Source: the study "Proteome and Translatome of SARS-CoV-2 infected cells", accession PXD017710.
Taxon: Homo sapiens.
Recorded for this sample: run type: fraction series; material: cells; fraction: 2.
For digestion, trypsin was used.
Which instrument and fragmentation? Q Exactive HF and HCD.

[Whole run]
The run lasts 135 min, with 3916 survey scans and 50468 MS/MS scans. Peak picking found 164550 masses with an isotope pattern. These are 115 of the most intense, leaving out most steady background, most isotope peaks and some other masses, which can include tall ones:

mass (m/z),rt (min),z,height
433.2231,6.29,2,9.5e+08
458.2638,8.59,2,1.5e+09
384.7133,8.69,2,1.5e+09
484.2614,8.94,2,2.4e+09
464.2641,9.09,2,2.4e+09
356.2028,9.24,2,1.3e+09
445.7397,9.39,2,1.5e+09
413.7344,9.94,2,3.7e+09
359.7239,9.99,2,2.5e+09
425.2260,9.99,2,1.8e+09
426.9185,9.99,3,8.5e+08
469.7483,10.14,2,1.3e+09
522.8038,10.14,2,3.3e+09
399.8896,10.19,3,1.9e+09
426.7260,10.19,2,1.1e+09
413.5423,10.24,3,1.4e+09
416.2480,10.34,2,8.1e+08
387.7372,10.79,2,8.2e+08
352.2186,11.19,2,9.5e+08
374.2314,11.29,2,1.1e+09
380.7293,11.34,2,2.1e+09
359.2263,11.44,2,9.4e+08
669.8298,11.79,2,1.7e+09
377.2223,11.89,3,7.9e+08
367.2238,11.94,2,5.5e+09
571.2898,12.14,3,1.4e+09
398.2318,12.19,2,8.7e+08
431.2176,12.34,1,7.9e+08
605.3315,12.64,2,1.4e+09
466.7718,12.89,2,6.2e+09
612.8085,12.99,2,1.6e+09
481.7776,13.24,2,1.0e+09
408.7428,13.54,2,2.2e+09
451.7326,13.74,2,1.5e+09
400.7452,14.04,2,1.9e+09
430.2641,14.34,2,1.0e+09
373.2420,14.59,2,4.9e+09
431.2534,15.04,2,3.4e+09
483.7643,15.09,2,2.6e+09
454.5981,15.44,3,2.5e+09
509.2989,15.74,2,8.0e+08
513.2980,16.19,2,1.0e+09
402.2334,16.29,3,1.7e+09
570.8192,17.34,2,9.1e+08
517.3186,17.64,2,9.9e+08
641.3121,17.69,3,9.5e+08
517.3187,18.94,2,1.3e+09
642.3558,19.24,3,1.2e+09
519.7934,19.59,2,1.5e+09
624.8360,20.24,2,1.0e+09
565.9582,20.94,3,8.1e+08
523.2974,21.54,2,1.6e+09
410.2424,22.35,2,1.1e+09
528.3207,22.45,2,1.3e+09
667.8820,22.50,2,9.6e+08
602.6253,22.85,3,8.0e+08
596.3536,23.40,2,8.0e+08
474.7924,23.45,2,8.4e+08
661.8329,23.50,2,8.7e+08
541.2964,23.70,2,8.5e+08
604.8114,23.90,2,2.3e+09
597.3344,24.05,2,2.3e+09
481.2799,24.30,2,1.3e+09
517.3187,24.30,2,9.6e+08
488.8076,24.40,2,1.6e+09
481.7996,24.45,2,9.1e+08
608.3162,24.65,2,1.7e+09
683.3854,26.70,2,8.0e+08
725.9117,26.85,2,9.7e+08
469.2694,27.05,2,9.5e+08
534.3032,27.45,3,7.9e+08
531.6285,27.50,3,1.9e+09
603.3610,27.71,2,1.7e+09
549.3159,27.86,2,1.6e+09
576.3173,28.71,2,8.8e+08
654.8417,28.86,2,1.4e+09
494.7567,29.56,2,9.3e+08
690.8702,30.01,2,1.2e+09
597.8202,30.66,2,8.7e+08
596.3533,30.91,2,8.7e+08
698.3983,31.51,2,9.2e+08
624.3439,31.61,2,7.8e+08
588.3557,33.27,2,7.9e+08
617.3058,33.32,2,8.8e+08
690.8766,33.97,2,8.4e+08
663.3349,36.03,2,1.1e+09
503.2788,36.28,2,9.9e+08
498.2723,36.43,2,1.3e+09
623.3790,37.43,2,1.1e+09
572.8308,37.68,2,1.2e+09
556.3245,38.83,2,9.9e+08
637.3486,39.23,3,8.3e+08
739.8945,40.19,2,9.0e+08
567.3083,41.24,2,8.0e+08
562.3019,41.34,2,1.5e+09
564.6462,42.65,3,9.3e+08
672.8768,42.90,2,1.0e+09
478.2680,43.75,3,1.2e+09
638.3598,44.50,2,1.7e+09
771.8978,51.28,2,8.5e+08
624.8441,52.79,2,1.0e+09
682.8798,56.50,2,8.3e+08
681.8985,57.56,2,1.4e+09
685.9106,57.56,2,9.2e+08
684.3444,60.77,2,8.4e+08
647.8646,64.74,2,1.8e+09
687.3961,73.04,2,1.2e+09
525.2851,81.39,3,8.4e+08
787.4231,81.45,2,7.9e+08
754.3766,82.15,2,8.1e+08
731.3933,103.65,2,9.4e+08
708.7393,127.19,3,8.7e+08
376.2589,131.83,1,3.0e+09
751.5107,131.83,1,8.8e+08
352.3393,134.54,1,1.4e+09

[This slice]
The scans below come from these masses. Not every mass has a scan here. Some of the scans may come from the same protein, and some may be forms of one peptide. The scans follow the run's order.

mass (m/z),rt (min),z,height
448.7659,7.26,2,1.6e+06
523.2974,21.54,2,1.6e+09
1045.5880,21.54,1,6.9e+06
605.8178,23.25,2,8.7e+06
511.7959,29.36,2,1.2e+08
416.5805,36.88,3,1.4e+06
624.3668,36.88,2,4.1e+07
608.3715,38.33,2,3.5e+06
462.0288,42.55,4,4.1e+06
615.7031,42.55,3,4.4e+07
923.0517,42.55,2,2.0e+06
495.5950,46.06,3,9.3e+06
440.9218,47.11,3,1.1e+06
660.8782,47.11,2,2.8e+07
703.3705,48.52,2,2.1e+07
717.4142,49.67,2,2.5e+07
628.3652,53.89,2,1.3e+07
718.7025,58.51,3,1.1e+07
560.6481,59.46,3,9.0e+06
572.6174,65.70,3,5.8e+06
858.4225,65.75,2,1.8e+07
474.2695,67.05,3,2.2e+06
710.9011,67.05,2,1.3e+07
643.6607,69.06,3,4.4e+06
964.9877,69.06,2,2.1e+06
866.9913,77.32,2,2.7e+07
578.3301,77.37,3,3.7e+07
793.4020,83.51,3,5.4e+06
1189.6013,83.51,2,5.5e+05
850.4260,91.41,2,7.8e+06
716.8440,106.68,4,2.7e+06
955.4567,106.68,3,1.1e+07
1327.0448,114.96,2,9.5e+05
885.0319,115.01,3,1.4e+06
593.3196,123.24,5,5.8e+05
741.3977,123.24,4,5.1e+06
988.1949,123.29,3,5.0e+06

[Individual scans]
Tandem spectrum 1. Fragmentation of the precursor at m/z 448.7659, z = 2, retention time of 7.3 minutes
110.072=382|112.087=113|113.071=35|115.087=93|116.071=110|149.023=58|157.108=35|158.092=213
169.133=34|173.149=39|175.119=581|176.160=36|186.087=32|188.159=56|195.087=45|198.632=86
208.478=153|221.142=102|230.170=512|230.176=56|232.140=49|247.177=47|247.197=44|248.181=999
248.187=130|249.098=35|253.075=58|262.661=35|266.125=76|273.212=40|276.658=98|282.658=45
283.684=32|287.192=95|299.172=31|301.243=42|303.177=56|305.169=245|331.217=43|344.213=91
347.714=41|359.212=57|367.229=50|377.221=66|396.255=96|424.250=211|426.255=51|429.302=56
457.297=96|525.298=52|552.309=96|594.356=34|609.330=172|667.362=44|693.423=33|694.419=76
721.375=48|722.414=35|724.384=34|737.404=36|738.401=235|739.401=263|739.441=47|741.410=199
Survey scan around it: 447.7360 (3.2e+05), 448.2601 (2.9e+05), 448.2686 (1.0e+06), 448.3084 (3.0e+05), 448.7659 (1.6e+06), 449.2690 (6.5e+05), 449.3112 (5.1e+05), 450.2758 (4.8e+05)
Proposed peptide: (tmt)-HGLGGAR (30%); alternatively another sequence or form (70%)
From: Lysine-specific demethylase RSBN1L (RSBN1L, Q6PCB5), if the peptide is right
Matched peaks: 175.12: y1+, 303.18: y3+, 367.23: b1+, 424.25: b2+, 594.36: b4+, 722.41: b6+, 157.11: y1-H2O+, 158.09: y1-NH3+, 396.26: a2+, 694.42: a6+, 186.09: int. GGA, 299.17: int. LGGA, 110.07: imm. H, 112.09: imm. R-NH3, 230.17: tag ion

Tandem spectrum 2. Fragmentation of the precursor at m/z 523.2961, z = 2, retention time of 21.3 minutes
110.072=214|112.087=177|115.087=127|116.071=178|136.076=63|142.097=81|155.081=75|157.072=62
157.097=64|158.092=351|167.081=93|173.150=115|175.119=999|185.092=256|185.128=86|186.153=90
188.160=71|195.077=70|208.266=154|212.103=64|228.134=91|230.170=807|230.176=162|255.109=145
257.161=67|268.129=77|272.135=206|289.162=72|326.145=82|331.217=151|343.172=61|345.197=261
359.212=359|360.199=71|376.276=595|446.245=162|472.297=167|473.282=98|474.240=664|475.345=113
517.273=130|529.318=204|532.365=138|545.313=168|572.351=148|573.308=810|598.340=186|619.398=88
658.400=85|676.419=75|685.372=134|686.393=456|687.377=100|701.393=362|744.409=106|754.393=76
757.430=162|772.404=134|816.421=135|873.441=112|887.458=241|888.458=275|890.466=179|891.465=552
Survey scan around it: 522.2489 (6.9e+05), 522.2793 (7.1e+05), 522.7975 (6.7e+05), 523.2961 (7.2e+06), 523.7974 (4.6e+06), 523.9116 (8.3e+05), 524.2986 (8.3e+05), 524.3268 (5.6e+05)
Proposed peptide: (tmt)-DEVLANR (99%)
From: DNA-dependent protein kinase catalytic subunit (PRKDC, P78527)
Matched peaks: 175.12: y1+, 289.16: y2+, 360.20: y3+, 473.28: y4+, 572.35: y5+, 701.39: y6+, 345.20: b1+, 474.24: b2+, 573.31: b3+, 686.39: b4+, 757.43: b5+, 158.09: y1-NH3+, 272.14: y2-NH3+, 343.17: y3-NH3+, 446.25: a2+, 545.31: a3+, 658.40: a4+, 112.09: imm. R-NH3, 230.17: tag ion

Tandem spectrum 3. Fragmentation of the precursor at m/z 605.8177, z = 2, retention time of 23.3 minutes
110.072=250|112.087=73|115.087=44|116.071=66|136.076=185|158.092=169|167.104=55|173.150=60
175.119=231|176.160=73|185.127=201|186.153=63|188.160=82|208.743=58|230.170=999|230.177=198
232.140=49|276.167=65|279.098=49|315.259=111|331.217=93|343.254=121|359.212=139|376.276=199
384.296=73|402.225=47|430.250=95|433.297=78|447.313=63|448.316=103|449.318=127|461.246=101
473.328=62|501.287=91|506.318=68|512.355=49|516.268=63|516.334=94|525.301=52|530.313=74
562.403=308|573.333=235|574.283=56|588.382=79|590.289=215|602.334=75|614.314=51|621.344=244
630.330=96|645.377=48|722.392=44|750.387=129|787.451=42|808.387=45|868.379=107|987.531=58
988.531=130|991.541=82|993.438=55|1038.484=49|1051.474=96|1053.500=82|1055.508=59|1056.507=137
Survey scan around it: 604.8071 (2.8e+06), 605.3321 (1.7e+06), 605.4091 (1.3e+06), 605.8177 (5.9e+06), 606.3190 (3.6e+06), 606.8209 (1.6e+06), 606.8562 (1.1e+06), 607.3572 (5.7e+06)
Proposed peptide: (tmt)-IYDETQGR (99%)
From: Structural maintenance of chromosomes flexible hinge domain-containing protein 1 (SMCHD1, A6NHR9)
Matched peaks: 175.12: y1+, 232.14: y2+, 461.25: y4+, 590.29: y5+, 868.38: y7+, 343.25: b1+, 506.32: b2+, 621.34: b3+, 750.39: b4+, 158.09: y1-NH3+, 315.26: a1+, 722.39: a4+, 112.09: imm. R-NH3, 136.08: imm. Y, 230.17: tag ion

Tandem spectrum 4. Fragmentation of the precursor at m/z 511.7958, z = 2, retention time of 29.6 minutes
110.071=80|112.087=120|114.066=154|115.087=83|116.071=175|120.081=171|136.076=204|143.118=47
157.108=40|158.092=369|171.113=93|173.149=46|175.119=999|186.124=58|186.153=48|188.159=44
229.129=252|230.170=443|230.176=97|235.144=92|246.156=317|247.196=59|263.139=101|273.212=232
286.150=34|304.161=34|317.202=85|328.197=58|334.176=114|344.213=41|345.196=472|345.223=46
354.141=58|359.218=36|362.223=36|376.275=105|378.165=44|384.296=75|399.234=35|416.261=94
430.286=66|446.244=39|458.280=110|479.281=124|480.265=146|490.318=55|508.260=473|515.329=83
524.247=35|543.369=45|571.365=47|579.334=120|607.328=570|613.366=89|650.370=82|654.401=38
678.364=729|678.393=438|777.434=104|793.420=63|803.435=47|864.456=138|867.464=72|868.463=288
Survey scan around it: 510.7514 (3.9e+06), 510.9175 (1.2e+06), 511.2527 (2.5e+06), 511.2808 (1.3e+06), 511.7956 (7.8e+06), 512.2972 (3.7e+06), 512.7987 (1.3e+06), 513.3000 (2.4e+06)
Proposed peptide: (tmt)-DYVAVAR (99%)
From: DNA-dependent protein kinase catalytic subunit (PRKDC, P78527)
Matched peaks: 175.12: y1+, 246.16: y2+, 345.22: y3+, 416.26: y4+, 515.33: y5+, 678.39: y6+, 345.20: b1+, 508.26: b2+, 607.33: b3+, 678.36: b4+, 777.43: b5+, 157.11: y1-H2O+, 158.09: y1-NH3+, 229.13: y2-NH3+, 328.20: y3-NH3+, 399.23: y4-NH3+, 317.20: a1+, 480.27: a2+, 579.33: a3+, 650.37: a4+, 143.12: int. VA-CO, 171.11: int. VA, 235.14: int. YV-CO, 263.14: int. YV, 334.18: int. YVA, 112.09: imm. R-NH3, 136.08: imm. Y, 230.17: tag ion

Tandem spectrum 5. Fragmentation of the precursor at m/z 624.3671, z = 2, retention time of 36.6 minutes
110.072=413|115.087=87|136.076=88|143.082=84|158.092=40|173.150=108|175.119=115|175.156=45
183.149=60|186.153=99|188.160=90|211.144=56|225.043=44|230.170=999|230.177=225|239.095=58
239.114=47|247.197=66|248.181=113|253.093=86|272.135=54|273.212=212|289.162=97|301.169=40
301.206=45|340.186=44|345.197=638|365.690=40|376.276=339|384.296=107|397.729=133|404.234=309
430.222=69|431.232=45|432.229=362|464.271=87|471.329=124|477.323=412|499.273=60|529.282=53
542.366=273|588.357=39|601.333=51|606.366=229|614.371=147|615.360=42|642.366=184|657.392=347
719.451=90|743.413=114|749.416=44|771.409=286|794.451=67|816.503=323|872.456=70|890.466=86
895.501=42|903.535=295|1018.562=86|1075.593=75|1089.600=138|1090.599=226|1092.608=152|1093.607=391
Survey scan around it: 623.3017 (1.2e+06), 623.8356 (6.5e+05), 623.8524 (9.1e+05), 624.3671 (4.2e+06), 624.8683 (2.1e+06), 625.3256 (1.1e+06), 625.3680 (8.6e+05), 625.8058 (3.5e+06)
Proposed peptide: (tmt)-DSPLETK(tmt) (99%)
From: DNA-dependent protein kinase catalytic subunit (PRKDC, P78527)
Matched peaks: 376.28: y1+, 477.32: y2+, 606.37: y3+, 719.45: y4+, 816.50: y5+, 903.54: y6+, 345.20: b1+, 432.23: b2+, 529.28: b3+, 642.37: b4+, 771.41: b5+, 872.46: b6+, 588.36: y3-H2O+, 404.23: a2+, 614.37: a4+, 743.41: a5+, 615.36: prec-H2O++, 340.19: int. PLE, 230.17: tag ion

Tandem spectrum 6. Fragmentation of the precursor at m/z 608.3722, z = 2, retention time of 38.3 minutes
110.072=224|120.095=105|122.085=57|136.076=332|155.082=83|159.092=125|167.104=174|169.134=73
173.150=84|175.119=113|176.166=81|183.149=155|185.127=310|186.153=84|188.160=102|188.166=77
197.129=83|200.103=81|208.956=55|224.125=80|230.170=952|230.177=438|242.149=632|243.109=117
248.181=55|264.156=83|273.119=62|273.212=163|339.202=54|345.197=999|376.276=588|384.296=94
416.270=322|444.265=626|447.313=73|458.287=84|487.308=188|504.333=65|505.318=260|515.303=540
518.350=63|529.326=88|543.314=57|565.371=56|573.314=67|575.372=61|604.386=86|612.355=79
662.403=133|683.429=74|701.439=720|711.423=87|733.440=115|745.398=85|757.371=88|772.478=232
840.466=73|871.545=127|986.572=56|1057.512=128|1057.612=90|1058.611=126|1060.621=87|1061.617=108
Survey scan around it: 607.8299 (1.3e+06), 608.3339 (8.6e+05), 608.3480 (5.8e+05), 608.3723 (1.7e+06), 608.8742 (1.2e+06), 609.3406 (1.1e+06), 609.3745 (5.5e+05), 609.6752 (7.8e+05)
Proposed peptide: (tmt)-DVAPVEK(tmt) (99%)
From: Structural maintenance of chromosomes flexible hinge domain-containing protein 1 (SMCHD1, A6NHR9)
Matched peaks: 376.28: y1+, 505.32: y2+, 604.39: y3+, 701.44: y4+, 772.48: y5+, 871.55: y6+, 345.20: b1+, 444.27: b2+, 515.30: b3+, 612.36: b4+, 711.42: b5+, 840.47: b6+, 683.43: y4-H2O+, 416.27: a2+, 487.31: a3+, 169.13: int. PV-CO, 197.13: int. PV, 230.17: tag ion

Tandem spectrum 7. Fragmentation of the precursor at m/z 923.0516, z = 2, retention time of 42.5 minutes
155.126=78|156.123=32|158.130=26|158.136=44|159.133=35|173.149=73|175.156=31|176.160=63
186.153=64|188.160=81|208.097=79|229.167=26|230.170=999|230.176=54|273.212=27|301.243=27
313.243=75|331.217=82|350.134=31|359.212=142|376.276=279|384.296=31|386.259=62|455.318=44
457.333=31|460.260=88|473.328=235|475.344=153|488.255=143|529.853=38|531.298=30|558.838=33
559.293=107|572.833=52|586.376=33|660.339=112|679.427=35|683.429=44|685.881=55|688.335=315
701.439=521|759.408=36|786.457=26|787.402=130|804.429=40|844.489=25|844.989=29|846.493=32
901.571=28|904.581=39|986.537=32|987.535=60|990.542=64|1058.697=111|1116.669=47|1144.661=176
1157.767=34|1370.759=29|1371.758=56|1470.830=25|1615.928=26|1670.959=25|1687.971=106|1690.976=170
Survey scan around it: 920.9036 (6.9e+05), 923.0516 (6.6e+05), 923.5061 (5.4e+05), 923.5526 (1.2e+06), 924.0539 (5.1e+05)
Proposed peptide: (tmt)-EEAEVK(tmt)PEVK(tmt) (99%)
From: Eukaryotic translation initiation factor 3 subunit J (EIF3J, O75822)
Matched peaks: 376.28: y1+, 475.34: y2+, 701.44: y4+, 1058.70: y5+, 529.85: y5++, 1157.77: y6+, 679.43: y8++, 359.21: b1+, 488.26: b2+, 559.29: b3+, 688.34: b4+, 787.40: b5+, 1144.66: b6+, 572.83: b6++, 1370.76: b8+, 685.88: b8++, 457.33: y2-H2O+, 586.38: y3-H2O+, 683.43: y4-H2O+, 331.22: a1+, 460.26: a2+, 531.30: a3+, 660.34: a4+, 759.41: a5+, 1116.67: a6+, 455.32: int. K(tmt)P, 230.17: tag ion

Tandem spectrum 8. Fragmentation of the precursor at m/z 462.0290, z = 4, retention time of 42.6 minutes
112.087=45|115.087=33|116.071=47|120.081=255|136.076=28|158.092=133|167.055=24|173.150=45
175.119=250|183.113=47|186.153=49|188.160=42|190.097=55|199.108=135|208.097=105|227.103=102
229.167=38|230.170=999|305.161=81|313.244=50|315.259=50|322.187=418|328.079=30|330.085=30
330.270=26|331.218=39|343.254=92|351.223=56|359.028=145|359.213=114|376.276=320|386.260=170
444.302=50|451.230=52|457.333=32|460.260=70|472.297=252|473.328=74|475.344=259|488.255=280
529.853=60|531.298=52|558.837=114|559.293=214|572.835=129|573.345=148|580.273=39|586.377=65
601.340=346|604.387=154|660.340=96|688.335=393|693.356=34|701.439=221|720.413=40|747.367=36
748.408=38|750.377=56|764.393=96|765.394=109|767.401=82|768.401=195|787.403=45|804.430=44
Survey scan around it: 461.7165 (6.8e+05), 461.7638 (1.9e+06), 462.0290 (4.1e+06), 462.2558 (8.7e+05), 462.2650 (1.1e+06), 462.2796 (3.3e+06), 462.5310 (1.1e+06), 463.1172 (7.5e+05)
Same neutral mass as scan 7, in a different charge state and at about the same time. Recurring here: scan 7's b3+, b4+, b5+, b6++, y1+, y2+, y4+ and y5++.
Proposed peptide: (tmt)-EEAEVK(tmt)PEVK(tmt) (99%)
From: Eukaryotic translation initiation factor 3 subunit J (EIF3J, O75822)
Matched peaks: 376.28: y1+, 475.34: y2+, 604.39: y3+, 701.44: y4+, 351.22: y4++, 529.85: y5++, 359.21: b1+, 488.26: b2+, 559.29: b3+, 688.34: b4+, 787.40: b5+, 572.84: b6++, 457.33: y2-H2O+, 586.38: y3-H2O+, 331.22: a1+, 460.26: a2+, 531.30: a3+, 660.34: a4+, 230.17: tag ion

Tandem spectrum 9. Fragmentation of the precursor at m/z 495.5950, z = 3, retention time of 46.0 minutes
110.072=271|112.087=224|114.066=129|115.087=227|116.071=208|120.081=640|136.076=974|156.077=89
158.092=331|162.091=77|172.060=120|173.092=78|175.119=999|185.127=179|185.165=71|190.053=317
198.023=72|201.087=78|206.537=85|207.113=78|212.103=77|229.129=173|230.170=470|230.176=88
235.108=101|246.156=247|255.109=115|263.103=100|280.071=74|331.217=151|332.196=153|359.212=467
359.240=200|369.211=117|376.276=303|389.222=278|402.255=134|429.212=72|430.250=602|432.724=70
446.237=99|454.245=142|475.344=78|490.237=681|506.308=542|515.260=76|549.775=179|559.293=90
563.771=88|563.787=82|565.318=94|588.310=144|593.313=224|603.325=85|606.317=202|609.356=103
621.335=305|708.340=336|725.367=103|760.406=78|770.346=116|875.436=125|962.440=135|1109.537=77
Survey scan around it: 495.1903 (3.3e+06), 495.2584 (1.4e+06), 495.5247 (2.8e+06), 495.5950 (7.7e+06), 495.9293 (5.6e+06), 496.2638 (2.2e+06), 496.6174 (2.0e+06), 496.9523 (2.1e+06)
Proposed peptide: (tmt)-EAYDRDFLAR (99%)
From: Alpha-1,3-mannosyl-glycoprotein 2-beta-N-acetylglucosaminyltransferase (MGAT1, P26572)
Matched peaks: 175.12: y1+, 246.16: y2+, 359.24: y3+, 506.31: y4+, 621.34: y5+, 389.22: y6++, 563.79: y9++, 359.21: b1+, 430.25: b2+, 593.31: b3+, 708.34: b4+, 432.72: b5++, 490.24: b6++, 563.77: b7++, 158.09: y1-NH3+, 229.13: y2-NH3+, 603.33: y5-H2O+, 760.41: y6-NH3+, 875.44: y7-NH3+, 1109.54: y9-NH3+, 962.44: b6-NH3+, 331.22: a1+, 402.26: a2+, 565.32: a3+, 185.13: int. LA, 207.11: int. AY-CO, 235.11: int. AY, 263.10: int. DF, 332.20: int. FLA, 112.09: imm. R-NH3, 120.08: imm. F, 136.08: imm. Y, 230.17: tag ion

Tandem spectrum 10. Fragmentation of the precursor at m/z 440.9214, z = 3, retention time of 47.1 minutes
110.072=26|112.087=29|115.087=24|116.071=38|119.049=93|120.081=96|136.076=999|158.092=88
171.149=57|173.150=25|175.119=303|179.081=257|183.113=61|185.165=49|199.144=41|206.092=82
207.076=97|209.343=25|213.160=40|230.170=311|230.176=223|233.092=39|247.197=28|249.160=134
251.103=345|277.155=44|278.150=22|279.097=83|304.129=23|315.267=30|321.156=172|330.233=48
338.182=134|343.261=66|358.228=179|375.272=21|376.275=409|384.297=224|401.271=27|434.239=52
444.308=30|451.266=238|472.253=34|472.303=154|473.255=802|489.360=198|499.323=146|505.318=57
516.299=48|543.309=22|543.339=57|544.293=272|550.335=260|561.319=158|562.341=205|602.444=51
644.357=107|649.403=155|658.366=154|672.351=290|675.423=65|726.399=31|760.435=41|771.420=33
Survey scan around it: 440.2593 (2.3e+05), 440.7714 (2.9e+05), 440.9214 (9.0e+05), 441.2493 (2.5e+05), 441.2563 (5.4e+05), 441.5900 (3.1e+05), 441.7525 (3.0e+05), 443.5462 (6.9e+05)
Proposed peptide: (tmt)-QDAQVVLYR (99%)
From: DNA-dependent protein kinase catalytic subunit (PRKDC, P78527)
Matched peaks: 175.12: y1+, 338.18: y2+, 451.27: y3+, 550.34: y4+, 649.40: y5+, 358.23: b1+, 473.26: b2+, 544.29: b3+, 672.35: b4+, 771.42: b5+, 158.09: y1-NH3+, 321.16: y2-NH3+, 434.24: y3-NH3+, 760.44: y6-NH3+, 330.23: a1+, 516.30: a3+, 644.36: a4+, 171.15: int. VV-CO, 185.17: int. VL-CO, 199.14: int. VV, 213.16: int. VL, 249.16: int. LY-CO, 277.16: int. LY, 112.09: imm. R-NH3, 136.08: imm. Y, 230.17: tag ion

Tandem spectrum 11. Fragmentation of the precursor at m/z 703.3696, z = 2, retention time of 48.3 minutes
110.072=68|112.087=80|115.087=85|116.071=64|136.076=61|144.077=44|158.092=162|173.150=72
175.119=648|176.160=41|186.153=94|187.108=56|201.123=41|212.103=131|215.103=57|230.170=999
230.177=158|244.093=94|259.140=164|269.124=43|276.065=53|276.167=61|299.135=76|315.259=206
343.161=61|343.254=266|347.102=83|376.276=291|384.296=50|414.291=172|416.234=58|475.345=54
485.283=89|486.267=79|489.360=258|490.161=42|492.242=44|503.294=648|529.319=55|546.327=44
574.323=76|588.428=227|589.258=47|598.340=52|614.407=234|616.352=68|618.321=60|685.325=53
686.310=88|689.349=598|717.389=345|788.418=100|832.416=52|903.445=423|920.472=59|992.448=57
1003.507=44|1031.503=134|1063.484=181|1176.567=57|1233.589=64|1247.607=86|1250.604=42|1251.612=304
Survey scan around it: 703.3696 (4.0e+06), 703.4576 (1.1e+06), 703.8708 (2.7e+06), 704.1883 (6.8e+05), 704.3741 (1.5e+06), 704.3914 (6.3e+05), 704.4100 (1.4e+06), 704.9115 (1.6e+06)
Proposed peptide: (tmt)-LAC(cam)DVDQVTR (99%)
From: DNA-dependent protein kinase catalytic subunit (PRKDC, P78527)
Matched peaks: 175.12: y1+, 276.17: y2+, 503.29: y4+, 618.32: y5+, 717.39: y6+, 832.42: y7+, 992.45: y8+, 1063.48: y9+, 343.25: b1+, 414.29: b2+, 574.32: b3+, 689.35: b4+, 788.42: b5+, 903.45: b6+, 1031.50: b7+, 158.09: y1-NH3+, 259.14: y2-NH3+, 485.28: y4-H2O+, 486.27: y4-NH3+, 315.26: a1+, 546.33: a3+, 1003.51: a7+, 187.11: int. DV-CO, 201.12: int. VT, 215.10: int. DV, 244.09: int. DQ, 276.07: int. C(cam)D, 343.16: int. VDQ, 347.10: int. AC(cam)D, 490.16: int. C(cam)DVD, 112.09: imm. R-NH3, 230.17: tag ion

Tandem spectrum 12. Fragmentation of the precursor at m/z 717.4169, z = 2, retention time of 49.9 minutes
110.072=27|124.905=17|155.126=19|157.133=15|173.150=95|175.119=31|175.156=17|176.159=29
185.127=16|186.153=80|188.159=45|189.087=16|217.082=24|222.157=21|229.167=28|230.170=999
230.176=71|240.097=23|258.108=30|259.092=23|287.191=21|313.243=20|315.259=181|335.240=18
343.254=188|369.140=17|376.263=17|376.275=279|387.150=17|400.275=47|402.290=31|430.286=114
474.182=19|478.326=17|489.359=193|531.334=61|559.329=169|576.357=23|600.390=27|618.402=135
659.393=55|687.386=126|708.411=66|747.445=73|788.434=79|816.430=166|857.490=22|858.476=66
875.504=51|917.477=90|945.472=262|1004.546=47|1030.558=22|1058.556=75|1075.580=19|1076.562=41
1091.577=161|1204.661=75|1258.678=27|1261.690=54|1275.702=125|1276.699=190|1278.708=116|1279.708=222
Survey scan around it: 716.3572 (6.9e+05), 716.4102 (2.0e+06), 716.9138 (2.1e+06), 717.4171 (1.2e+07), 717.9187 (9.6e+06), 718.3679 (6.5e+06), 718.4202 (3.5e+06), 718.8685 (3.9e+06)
Proposed peptide: (tmt)-LSEQEELK(tmt) (99%)
From: Structural maintenance of chromosomes flexible hinge domain-containing protein 1 (SMCHD1, A6NHR9)
Matched peaks: 376.28: y1+, 489.36: y2+, 618.40: y3+, 747.45: y4+, 875.50: y5+, 1004.55: y6+, 1091.58: y7+, 343.25: b1+, 430.29: b2+, 559.33: b3+, 687.39: b4+, 816.43: b5+, 945.47: b6+, 1058.56: b7+, 600.39: y3-H2O+, 857.49: y5-H2O+, 858.48: y5-NH3+, 315.26: a1+, 402.29: a2+, 531.33: a3+, 659.39: a4+, 788.43: a5+, 917.48: a6+, 1030.56: a7+, 708.41: prec-H2O++, 189.09: int. SE-CO, 217.08: int. SE, 240.10: int. EQ-H2O, 258.11: int. EQ, 259.09: int. EE, 369.14: int. EQE-H2O, 387.15: int. EQE, 474.18: int. SEQE, 230.17: tag ion

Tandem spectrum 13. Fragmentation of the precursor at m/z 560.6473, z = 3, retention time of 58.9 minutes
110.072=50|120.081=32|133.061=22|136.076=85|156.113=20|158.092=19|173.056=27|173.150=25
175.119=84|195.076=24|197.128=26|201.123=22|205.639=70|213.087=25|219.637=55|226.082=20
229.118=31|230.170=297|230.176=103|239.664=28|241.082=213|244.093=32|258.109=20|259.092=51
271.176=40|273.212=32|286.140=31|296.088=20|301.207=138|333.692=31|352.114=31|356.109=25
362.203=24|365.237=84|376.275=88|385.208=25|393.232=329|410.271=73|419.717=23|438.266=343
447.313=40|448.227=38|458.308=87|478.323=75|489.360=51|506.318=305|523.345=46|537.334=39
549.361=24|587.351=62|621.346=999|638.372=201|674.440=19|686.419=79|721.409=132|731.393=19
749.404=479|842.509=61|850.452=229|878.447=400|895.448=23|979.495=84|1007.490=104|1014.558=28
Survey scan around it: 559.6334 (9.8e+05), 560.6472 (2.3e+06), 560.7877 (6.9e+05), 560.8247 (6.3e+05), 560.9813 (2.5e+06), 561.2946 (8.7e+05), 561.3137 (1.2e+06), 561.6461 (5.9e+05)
Proposed peptide: (tmt)-AHVEGDGVVEGIIR (99%)
From: Structural maintenance of chromosomes flexible hinge domain-containing protein 1 (SMCHD1, A6NHR9)
Matched peaks: 175.12: y1+, 458.31: y4+, 587.35: y5+, 686.42: y6+, 842.51: y8+, 1014.56: y10+, 301.21: b1+, 438.27: b2+, 219.64: b2++, 537.33: b3+, 333.69: b4++, 362.20: b5++, 419.72: b6++, 895.45: b7+, 448.23: b7++, 158.09: y1-NH3+, 271.18: y2-NH3+, 273.21: a1+, 410.27: a2+, 286.14: int. VEG, 385.21: int. GVVE, 110.07: imm. H, 230.17: tag ion

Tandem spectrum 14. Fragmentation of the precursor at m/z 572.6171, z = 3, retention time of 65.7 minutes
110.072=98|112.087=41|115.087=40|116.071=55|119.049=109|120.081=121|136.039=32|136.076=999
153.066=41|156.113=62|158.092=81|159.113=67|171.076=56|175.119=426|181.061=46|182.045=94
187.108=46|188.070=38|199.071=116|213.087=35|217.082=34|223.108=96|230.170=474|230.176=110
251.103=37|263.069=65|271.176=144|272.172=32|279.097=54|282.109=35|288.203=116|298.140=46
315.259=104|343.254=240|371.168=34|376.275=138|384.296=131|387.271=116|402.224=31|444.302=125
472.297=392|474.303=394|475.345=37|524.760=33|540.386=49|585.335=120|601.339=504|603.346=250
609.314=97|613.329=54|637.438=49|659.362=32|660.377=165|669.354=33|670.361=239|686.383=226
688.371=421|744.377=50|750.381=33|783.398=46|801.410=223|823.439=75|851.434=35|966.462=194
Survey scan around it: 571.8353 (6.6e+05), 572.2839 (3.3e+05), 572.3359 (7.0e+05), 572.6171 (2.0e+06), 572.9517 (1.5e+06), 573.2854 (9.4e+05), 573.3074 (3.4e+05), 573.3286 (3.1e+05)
Proposed peptide: (tmt)-LEESYDM(ox)ESVLR (99%)
From: Serpin B6 (SERPINB6, P35237)
Matched peaks: 175.12: y1+, 288.20: y2+, 387.27: y3+, 474.30: y4+, 603.35: y5+, 750.38: y6+, 343.25: b1+, 472.30: b2+, 601.34: b3+, 688.37: b4+, 851.43: b5+, 966.46: b6+, 158.09: y1-NH3+, 271.18: y2-NH3+, 585.34: y5-H2O+, 686.38: y6-CH4SO+, 801.41: y7-CH4SO+, 670.36: b4-H2O+, 315.26: a1+, 444.30: a2+, 660.38: a4+, 823.44: a5+, 159.11: int. SV-CO, 187.11: int. SV, 199.07: int. ES-H2O, 217.08: int. ES, 223.11: int. SY-CO, 251.10: int. SY, 263.07: int. DM(ox), 279.10: int. YD, 112.09: imm. R-NH3, 136.08: imm. Y, 230.17: tag ion

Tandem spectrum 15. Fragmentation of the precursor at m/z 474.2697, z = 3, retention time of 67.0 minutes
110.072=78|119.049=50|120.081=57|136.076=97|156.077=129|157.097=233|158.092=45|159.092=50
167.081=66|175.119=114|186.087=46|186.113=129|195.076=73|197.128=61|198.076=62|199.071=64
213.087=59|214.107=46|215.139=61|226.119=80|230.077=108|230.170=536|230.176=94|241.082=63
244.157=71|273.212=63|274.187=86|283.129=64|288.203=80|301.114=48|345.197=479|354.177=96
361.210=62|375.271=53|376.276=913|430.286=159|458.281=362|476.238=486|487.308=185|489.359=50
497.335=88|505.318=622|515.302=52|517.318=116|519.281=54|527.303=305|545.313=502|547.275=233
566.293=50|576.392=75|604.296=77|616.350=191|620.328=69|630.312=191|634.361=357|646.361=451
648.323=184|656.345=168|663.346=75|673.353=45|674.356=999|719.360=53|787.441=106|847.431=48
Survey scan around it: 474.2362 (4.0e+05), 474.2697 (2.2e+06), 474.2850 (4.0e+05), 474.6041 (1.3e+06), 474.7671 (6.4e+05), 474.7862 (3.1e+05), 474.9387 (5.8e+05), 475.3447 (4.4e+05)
Proposed peptide: (tmt)-DLSELEEK(tmt) (99%)
From: Leucine carboxyl methyltransferase 1 (LCMT1, Q9UIC8)
Matched peaks: 376.28: y1+, 505.32: y2+, 634.36: y3+, 345.20: b1+, 458.28: b2+, 545.31: b3+, 674.36: b4+, 787.44: b5+, 487.31: y2-H2O+, 244.16: y2-H2O++, 616.35: y3-H2O+, 527.30: b3-H2O+, 656.35: b4-H2O+, 430.29: a2+, 517.32: a3+, 646.36: a4+, 230.17: tag ion

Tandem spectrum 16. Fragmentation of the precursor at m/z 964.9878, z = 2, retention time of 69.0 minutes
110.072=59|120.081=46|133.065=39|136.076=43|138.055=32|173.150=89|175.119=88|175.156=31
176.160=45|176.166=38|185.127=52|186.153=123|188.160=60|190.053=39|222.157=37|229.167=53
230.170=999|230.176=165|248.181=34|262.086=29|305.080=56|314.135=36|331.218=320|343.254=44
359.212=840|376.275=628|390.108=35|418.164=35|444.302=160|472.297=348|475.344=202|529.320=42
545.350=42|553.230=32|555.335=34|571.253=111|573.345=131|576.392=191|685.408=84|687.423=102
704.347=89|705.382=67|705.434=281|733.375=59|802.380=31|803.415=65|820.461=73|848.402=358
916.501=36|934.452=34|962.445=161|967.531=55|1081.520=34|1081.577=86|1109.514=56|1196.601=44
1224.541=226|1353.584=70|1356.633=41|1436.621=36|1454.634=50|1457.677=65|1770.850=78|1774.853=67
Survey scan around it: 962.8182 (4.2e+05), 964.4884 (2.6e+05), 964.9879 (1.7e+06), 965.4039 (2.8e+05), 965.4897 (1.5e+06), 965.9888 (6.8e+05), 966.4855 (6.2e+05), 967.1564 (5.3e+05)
Proposed peptide: (tmt)-EITC(cam)DNFDETVK(tmt) (99%)
From: Structural maintenance of chromosomes flexible hinge domain-containing protein 1 (SMCHD1, A6NHR9)
Matched peaks: 376.28: y1+, 475.34: y2+, 576.39: y3+, 705.43: y4+, 820.46: y5+, 967.53: y6+, 1081.58: y7+, 1196.60: y8+, 1356.63: y9+, 1457.68: y10+, 359.21: b1+, 472.30: b2+, 573.35: b3+, 733.38: b4+, 848.40: b5+, 962.45: b6+, 1109.51: b7+, 1224.54: b8+, 1353.58: b9+, 1454.63: b10+, 687.42: y4-H2O+, 555.34: b3-H2O+, 1436.62: b10-H2O+, 331.22: a1+, 444.30: a2+, 545.35: a3+, 705.38: a4+, 934.45: a6+, 1081.52: a7+, 262.09: int. TC(cam), 390.11: int. C(cam)DN, 120.08: imm. F, 230.17: tag ion

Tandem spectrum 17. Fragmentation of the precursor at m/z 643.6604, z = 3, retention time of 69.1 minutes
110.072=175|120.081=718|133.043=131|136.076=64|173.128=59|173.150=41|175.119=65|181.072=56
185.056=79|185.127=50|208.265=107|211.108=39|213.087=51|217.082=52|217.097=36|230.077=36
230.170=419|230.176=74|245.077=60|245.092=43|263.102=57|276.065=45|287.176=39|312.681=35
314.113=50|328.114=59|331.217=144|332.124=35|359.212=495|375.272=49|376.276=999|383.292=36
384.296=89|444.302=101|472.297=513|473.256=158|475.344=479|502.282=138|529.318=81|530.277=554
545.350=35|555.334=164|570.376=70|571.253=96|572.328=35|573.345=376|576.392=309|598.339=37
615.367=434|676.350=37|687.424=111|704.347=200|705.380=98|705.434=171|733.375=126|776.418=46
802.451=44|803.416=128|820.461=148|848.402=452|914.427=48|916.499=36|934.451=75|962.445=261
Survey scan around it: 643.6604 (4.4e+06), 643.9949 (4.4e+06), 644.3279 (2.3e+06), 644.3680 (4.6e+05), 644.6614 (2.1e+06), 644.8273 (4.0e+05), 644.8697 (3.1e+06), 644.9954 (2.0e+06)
The same neutral mass as scan 16, in a different charge state and at about the same time. Recurring here: that scan's b4+, b5+, b6+, y1+, y2+, y3+, y4+ and y5+.
Proposed peptide: (tmt)-EITC(cam)DNFDETVK(tmt) (99%)
From: Structural maintenance of chromosomes flexible hinge domain-containing protein 1 (SMCHD1, A6NHR9)
Matched peaks: 376.28: y1+, 475.34: y2+, 576.39: y3+, 705.43: y4+, 820.46: y5+, 359.21: b1+, 472.30: b2+, 573.35: b3+, 733.38: b4+, 848.40: b5+, 962.45: b6+, 687.42: y4-H2O+, 802.45: y5-H2O+, 555.33: b3-H2O+, 331.22: a1+, 444.30: a2+, 545.35: a3+, 705.38: a4+, 934.45: a6+, 217.08: int. DE-CO, 230.08: int. DN, 245.08: int. DE, 263.10: int. FD, 276.07: int. C(cam)D, 120.08: imm. F, 133.04: imm. C(cam), 230.17: tag ion

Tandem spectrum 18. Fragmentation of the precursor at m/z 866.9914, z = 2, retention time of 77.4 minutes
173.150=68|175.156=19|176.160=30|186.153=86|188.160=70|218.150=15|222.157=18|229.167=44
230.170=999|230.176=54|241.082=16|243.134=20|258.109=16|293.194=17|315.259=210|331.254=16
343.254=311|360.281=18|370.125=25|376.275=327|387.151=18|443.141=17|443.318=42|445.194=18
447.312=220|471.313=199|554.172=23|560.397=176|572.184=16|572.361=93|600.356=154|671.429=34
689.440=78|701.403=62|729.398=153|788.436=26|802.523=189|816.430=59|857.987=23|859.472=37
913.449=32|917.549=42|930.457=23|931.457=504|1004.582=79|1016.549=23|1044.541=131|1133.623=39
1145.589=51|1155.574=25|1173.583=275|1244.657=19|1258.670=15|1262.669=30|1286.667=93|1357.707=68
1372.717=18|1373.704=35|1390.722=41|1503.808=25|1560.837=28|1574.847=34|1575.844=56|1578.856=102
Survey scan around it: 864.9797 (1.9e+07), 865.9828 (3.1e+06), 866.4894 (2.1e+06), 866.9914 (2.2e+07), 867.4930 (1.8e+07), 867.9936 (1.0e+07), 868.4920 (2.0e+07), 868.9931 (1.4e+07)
Proposed peptide: (tmt)-LQEESDLELAK(tmt) (99%)
From: Eukaryotic translation initiation factor 3 subunit J (EIF3J, O75822)
Matched peaks: 376.28: y1+, 447.31: y2+, 560.40: y3+, 689.44: y4+, 802.52: y5+, 917.55: y6+, 1004.58: y7+, 1133.62: y8+, 1262.67: y9+, 1390.72: y10+, 343.25: b1+, 471.31: b2+, 600.36: b3+, 729.40: b4+, 816.43: b5+, 931.46: b6+, 1044.54: b7+, 1173.58: b8+, 1286.67: b9+, 1357.71: b10+, 671.43: y4-H2O+, 1244.66: y9-H2O+, 1372.72: y10-H2O+, 1373.70: y10-NH3+, 913.45: b6-H2O+, 1155.57: b8-H2O+, 315.26: a1+, 443.32: a2+, 572.36: a3+, 701.40: a4+, 788.44: a5+, 1016.55: a7+, 1145.59: a8+, 1258.67: a9+, 857.99: prec-H2O++, 243.13: int. LE, 258.11: int. QE, 387.15: int. QEE, 445.19: int. ESDL, 230.17: tag ion

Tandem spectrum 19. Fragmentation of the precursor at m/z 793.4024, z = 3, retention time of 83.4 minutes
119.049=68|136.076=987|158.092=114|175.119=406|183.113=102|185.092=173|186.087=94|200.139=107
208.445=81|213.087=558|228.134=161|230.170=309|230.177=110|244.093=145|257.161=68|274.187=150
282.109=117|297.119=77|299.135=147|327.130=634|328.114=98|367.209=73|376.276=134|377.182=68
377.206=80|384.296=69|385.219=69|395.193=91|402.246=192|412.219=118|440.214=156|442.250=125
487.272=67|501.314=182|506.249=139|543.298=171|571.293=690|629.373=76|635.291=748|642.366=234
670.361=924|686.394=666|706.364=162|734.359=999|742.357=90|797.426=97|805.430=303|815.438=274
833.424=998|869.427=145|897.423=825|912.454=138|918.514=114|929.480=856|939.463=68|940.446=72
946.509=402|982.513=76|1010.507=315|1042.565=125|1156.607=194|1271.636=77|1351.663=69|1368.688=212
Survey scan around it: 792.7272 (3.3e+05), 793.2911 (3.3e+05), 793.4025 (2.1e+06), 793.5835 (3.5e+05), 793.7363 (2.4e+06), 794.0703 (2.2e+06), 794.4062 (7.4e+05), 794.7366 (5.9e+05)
Proposed peptide: (tmt)-M(ox)EEVYLPDNINEGQVQVR (99%)
From: Prostaglandin reductase 2 (PTGR2, Q8N8N7)
Matched peaks: 175.12: y1+, 274.19: y2+, 402.25: y3+, 501.31: y4+, 629.37: y5+, 686.39: y6+, 815.44: y7+, 929.48: y8+, 1042.57: y9+, 1156.61: y10+, 1271.64: y11+, 1368.69: y12+, 377.21: b1+, 506.25: b2+, 635.29: b3+, 734.36: b4+, 897.42: b5+, 1010.51: b6+, 158.09: y1-NH3+, 257.16: y2-NH3+, 385.22: y3-NH3+, 797.43: y7-H2O+, 912.45: y8-NH3+, 1351.66: y12-NH3+, 442.25: b2-CH4SO+, 571.29: b3-CH4SO+, 670.36: b4-CH4SO+, 833.42: b5-CH4SO+, 946.51: b6-CH4SO+, 706.36: a4+, 869.43: a5+, 982.51: a6+, 185.09: int. PD-CO, 186.09: int. GQ, 200.14: int. NI-CO, 213.09: int. PD, 228.13: int. NI, 244.09: int. NE, 327.13: int. PDN, 440.21: int. LPDN, 136.08: imm. Y, 230.17: tag ion

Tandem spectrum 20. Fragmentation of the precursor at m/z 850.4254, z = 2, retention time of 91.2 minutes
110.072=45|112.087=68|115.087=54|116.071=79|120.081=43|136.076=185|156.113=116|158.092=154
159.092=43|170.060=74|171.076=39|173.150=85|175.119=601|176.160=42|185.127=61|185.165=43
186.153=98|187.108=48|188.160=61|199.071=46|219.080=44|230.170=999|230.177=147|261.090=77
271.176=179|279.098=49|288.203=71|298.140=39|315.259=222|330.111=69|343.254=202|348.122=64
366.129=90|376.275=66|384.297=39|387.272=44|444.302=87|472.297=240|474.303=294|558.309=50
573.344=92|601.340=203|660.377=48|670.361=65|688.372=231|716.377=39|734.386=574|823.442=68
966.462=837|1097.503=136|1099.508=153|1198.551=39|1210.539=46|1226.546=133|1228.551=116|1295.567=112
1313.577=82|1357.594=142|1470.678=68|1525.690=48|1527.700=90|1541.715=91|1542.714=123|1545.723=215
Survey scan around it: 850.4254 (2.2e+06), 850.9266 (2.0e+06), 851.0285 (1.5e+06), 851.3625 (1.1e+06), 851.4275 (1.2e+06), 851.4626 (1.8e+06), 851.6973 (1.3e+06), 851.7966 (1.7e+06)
Relative to scan 14, the neutral mass is about 15.99 Da lighter. Shared peaks include scan 14's b2+, b3+, b4+, b6+, y1+, y2+, y3+ and y4+. Shifted by that mass: scan 14's y6+ to 734.39.
Proposed peptide: (tmt)-LEESYDMESVLR (99%)
From: Serpin B6 (SERPINB6, P35237)
Matched peaks: 175.12: y1+, 288.20: y2+, 387.27: y3+, 474.30: y4+, 734.39: y6+, 1099.51: y9+, 1228.55: y10+, 1357.59: y11+, 343.25: b1+, 472.30: b2+, 601.34: b3+, 688.37: b4+, 966.46: b6+, 1097.50: b7+, 1226.55: b8+, 1313.58: b9+, 158.09: y1-NH3+, 271.18: y2-NH3+, 716.38: y6-H2O+, 1210.54: y10-H2O+, 670.36: b4-H2O+, 1295.57: b9-H2O+, 315.26: a1+, 444.30: a2+, 573.34: a3+, 660.38: a4+, 1198.55: a8+, 187.11: int. SV, 261.09: int. ME, 279.10: int. YD, 330.11: int. MES-H2O, 348.12: int. MES, 366.13: int. SYD, 112.09: imm. R-NH3, 136.08: imm. Y, 230.17: tag ion

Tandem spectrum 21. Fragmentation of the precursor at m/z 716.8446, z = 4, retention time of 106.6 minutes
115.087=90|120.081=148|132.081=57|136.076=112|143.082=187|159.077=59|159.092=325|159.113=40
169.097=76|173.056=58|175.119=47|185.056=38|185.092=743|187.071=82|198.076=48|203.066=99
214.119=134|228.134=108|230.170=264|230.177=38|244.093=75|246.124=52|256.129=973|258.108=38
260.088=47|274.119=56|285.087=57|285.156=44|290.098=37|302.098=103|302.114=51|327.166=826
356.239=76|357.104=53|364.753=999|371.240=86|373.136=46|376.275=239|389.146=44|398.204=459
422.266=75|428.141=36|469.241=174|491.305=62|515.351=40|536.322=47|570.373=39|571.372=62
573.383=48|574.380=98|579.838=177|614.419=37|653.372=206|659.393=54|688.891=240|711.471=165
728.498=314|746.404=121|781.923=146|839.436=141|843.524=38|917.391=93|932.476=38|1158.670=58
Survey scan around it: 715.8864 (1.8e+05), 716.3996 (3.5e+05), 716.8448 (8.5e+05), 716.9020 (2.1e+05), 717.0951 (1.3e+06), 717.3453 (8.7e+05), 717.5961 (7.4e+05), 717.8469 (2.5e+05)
Proposed peptide: (ac)-AAAAAAAGDSDSWDADAFSVEDPVRK(tmt) (99%)
From: Eukaryotic translation initiation factor 3 subunit J (EIF3J, O75822)
Matched peaks: 376.28: y1+, 728.50: y4+, 364.75: y4++, 843.52: y5+, 422.27: y5++, 536.32: y7++, 1158.67: y8+, 579.84: y8++, 653.37: y9++, 688.89: y10++, 746.40: y11++, 781.92: y12++, 839.44: y13++, 932.48: y14++, 185.09: b2+, 256.13: b3+, 327.17: b4+, 398.20: b5+, 469.24: b6+, 515.35: y2-NH3+, 614.42: y3-NH3+, 711.47: y4-NH3+, 356.24: y4-NH3++, 228.13: a3+, 115.09: int. AA-CO, 143.08: int. AA, 159.08: int. DA-CO, 173.06: int. GD, 185.06: int. DS-H2O, 187.07: int. DA, 203.07: int. DS, 214.12: int. AAA, 244.09: int. AGD, 246.12: int. SW-CO, 258.11: int. ADA, 260.09: int. GDS, 274.12: int. SW, 285.16: int. AAAA, 290.10: int. SDS, 302.10: int. DAD, 302.11: int. WD, 373.14: int. DADA, 389.15: int. DSW, 120.08: imm. F, 159.09: imm. W, 230.17: tag ion

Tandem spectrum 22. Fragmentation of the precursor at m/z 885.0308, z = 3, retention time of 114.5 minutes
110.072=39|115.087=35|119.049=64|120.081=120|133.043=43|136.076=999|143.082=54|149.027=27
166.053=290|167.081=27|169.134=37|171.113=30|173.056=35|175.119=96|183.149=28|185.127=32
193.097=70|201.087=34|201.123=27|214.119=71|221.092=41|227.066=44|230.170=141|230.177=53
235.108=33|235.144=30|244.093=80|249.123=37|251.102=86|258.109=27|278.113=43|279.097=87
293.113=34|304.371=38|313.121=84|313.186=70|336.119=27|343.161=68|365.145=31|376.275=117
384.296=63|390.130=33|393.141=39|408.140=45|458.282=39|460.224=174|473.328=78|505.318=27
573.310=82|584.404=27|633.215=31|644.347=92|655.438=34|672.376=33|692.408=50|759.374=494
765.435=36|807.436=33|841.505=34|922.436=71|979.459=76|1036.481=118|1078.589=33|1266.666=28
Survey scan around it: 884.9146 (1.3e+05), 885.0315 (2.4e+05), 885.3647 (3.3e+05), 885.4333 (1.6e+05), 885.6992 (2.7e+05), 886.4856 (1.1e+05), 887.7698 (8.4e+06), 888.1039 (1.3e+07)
Proposed peptide: (tmt)-DDLADYGGYDGGYVQDYEDFM(ox) (90%)
From: Eukaryotic translation initiation factor 3 subunit J (EIF3J, O75822)
Matched peaks: 166.05: y1+, 313.12: y2+, 460.22: b2+, 573.31: b3+, 644.35: b4+, 759.37: b5+, 922.44: b6+, 979.46: b7+, 1036.48: b8+, 249.12: y2-CH4SO+, 173.06: int. DG, 185.13: int. LA, 193.10: int. YG-CO, 221.09: int. YG, 244.09: int. QD, 251.10: int. DY-CO, 278.11: int. YGG, 279.10: int. DY, 293.11: int. YE, 336.12: int. DYG, 343.16: int. VQD, 390.13: int. DYE-H2O, 393.14: int. DYGG, 408.14: int. DYE, 120.08: imm. F, 136.08: imm. Y, 230.17: tag ion

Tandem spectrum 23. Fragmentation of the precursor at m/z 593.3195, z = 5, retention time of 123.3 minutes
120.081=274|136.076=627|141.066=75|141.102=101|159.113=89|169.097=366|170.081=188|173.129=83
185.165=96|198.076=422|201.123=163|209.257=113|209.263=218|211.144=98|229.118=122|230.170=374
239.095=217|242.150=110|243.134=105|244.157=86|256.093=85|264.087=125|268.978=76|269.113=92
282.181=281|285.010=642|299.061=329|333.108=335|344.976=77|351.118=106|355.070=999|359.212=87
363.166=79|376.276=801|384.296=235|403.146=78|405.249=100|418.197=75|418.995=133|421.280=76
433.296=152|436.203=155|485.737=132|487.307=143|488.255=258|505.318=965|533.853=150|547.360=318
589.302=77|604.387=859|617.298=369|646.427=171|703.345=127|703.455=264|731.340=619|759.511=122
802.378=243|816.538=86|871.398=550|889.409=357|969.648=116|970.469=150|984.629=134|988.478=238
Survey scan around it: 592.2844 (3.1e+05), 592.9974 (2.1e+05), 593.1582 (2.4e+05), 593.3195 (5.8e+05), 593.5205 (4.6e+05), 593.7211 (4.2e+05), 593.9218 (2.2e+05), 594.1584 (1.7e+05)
Proposed peptide: (tmt)-EEENASVIDSAELQAYPALVVEK(tmt) (99%)
From: DNA-dependent protein kinase catalytic subunit (PRKDC, P78527)
Matched peaks: 376.28: y1+, 505.32: y2+, 604.39: y3+, 703.46: y4+, 816.54: y5+, 984.63: y7+, 359.21: b1+, 488.26: b2+, 617.30: b3+, 731.34: b4+, 802.38: b5+, 889.41: b6+, 988.48: b7+, 487.31: y2-H2O+, 244.16: y2-H2O++, 871.40: b6-H2O+, 970.47: b7-H2O+, 589.30: a3+, 703.35: a4+, 141.10: int. PA-CO, 169.10: int. PA, 201.12: int. ID-CO, 229.12: int. ID, 242.15: int. LQ, 243.13: int. EL, 282.18: int. PAL, 363.17: int. QAY, 403.15: int. DSAE, 136.08: imm. Y, 230.17: tag ion

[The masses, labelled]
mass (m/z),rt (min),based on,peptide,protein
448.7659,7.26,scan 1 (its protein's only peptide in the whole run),(tmt)-HGLGGAR (only a guess),"RSBN1L, if the peptide is right (rests on one peptide)"
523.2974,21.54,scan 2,(tmt)-DEVLANR,PRKDC
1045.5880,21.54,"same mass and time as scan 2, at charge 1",(tmt)-DEVLANR,PRKDC
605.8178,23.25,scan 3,(tmt)-IYDETQGR,SMCHD1
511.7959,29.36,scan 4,(tmt)-DYVAVAR,PRKDC
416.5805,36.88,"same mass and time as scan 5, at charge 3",(tmt)-DSPLETK(tmt),PRKDC
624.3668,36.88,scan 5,(tmt)-DSPLETK(tmt),PRKDC
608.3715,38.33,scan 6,(tmt)-DVAPVEK(tmt),SMCHD1
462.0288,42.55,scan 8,(tmt)-EEAEVK(tmt)PEVK(tmt),EIF3J
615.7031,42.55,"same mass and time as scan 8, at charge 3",(tmt)-EEAEVK(tmt)PEVK(tmt),EIF3J
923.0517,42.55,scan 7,(tmt)-EEAEVK(tmt)PEVK(tmt),EIF3J
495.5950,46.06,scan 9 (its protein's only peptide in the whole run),(tmt)-EAYDRDFLAR,MGAT1 (rests on one peptide)
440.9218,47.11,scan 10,(tmt)-QDAQVVLYR,PRKDC
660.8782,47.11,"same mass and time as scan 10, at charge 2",(tmt)-QDAQVVLYR,PRKDC
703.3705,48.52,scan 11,(tmt)-LAC(cam)DVDQVTR,PRKDC
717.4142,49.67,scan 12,(tmt)-LSEQEELK(tmt),SMCHD1
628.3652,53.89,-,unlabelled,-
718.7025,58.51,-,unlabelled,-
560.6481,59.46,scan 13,(tmt)-AHVEGDGVVEGIIR,SMCHD1
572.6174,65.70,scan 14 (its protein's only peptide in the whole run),(tmt)-LEESYDM(ox)ESVLR,SERPINB6 (rests on one peptide)
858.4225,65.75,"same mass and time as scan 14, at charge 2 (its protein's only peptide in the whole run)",(tmt)-LEESYDM(ox)ESVLR,SERPINB6 (rests on one peptide)
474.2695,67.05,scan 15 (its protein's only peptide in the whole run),(tmt)-DLSELEEK(tmt),LCMT1 (rests on one peptide)
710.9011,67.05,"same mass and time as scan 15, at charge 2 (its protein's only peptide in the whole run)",(tmt)-DLSELEEK(tmt),LCMT1 (rests on one peptide)
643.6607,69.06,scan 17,(tmt)-EITC(cam)DNFDETVK(tmt),SMCHD1
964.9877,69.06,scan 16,(tmt)-EITC(cam)DNFDETVK(tmt),SMCHD1
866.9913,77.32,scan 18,(tmt)-LQEESDLELAK(tmt),EIF3J
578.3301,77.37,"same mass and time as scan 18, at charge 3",(tmt)-LQEESDLELAK(tmt),EIF3J
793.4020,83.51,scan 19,(tmt)-M(ox)EEVYLPDNINEGQVQVR,PTGR2
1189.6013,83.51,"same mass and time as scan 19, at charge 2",(tmt)-M(ox)EEVYLPDNINEGQVQVR,PTGR2
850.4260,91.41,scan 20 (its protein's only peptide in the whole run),(tmt)-LEESYDMESVLR,SERPINB6 (rests on one peptide)
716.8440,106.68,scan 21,(ac)-AAAAAAAGDSDSWDADAFSVEDPVRK(tmt),EIF3J
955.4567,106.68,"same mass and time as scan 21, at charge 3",(ac)-AAAAAAAGDSDSWDADAFSVEDPVRK(tmt),EIF3J
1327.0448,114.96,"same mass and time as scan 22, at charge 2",(tmt)-DDLADYGGYDGGYVQDYEDFM(ox),EIF3J
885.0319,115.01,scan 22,(tmt)-DDLADYGGYDGGYVQDYEDFM(ox),EIF3J
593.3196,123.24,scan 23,(tmt)-EEENASVIDSAELQAYPALVVEK(tmt),PRKDC
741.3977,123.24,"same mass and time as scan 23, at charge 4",(tmt)-EEENASVIDSAELQAYPALVVEK(tmt),PRKDC
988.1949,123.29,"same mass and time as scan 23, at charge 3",(tmt)-EEENASVIDSAELQAYPALVVEK(tmt),PRKDC

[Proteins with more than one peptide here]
- Scans 2, 4, 5, 10, 11 and 23: 6 peptides of DNA-dependent protein kinase catalytic subunit (PRKDC, P78527). These scans cover residues 972-981, 1636-1642, 2208-2214, 2765-2773, 3427-3449 and 4076-4082 of its 4128 residues.
- Scans 3, 6, 12, 13, 16 and 17: 5 peptides of Structural maintenance of chromosomes flexible hinge domain-containing protein 1 (SMCHD1, A6NHR9). These scans cover residues 81-92, 415-428, 1020-1026, 1696-1703 and 1763-1770 of its 2005 residues.
- Scans 7, 8, 18, 21 and 22: 4 peptides of Eukaryotic translation initiation factor 3 subunit J (EIF3J, O75822). These scans cover residues 2-27, 61-70, 123-133 and 238-258 of its 258 residues.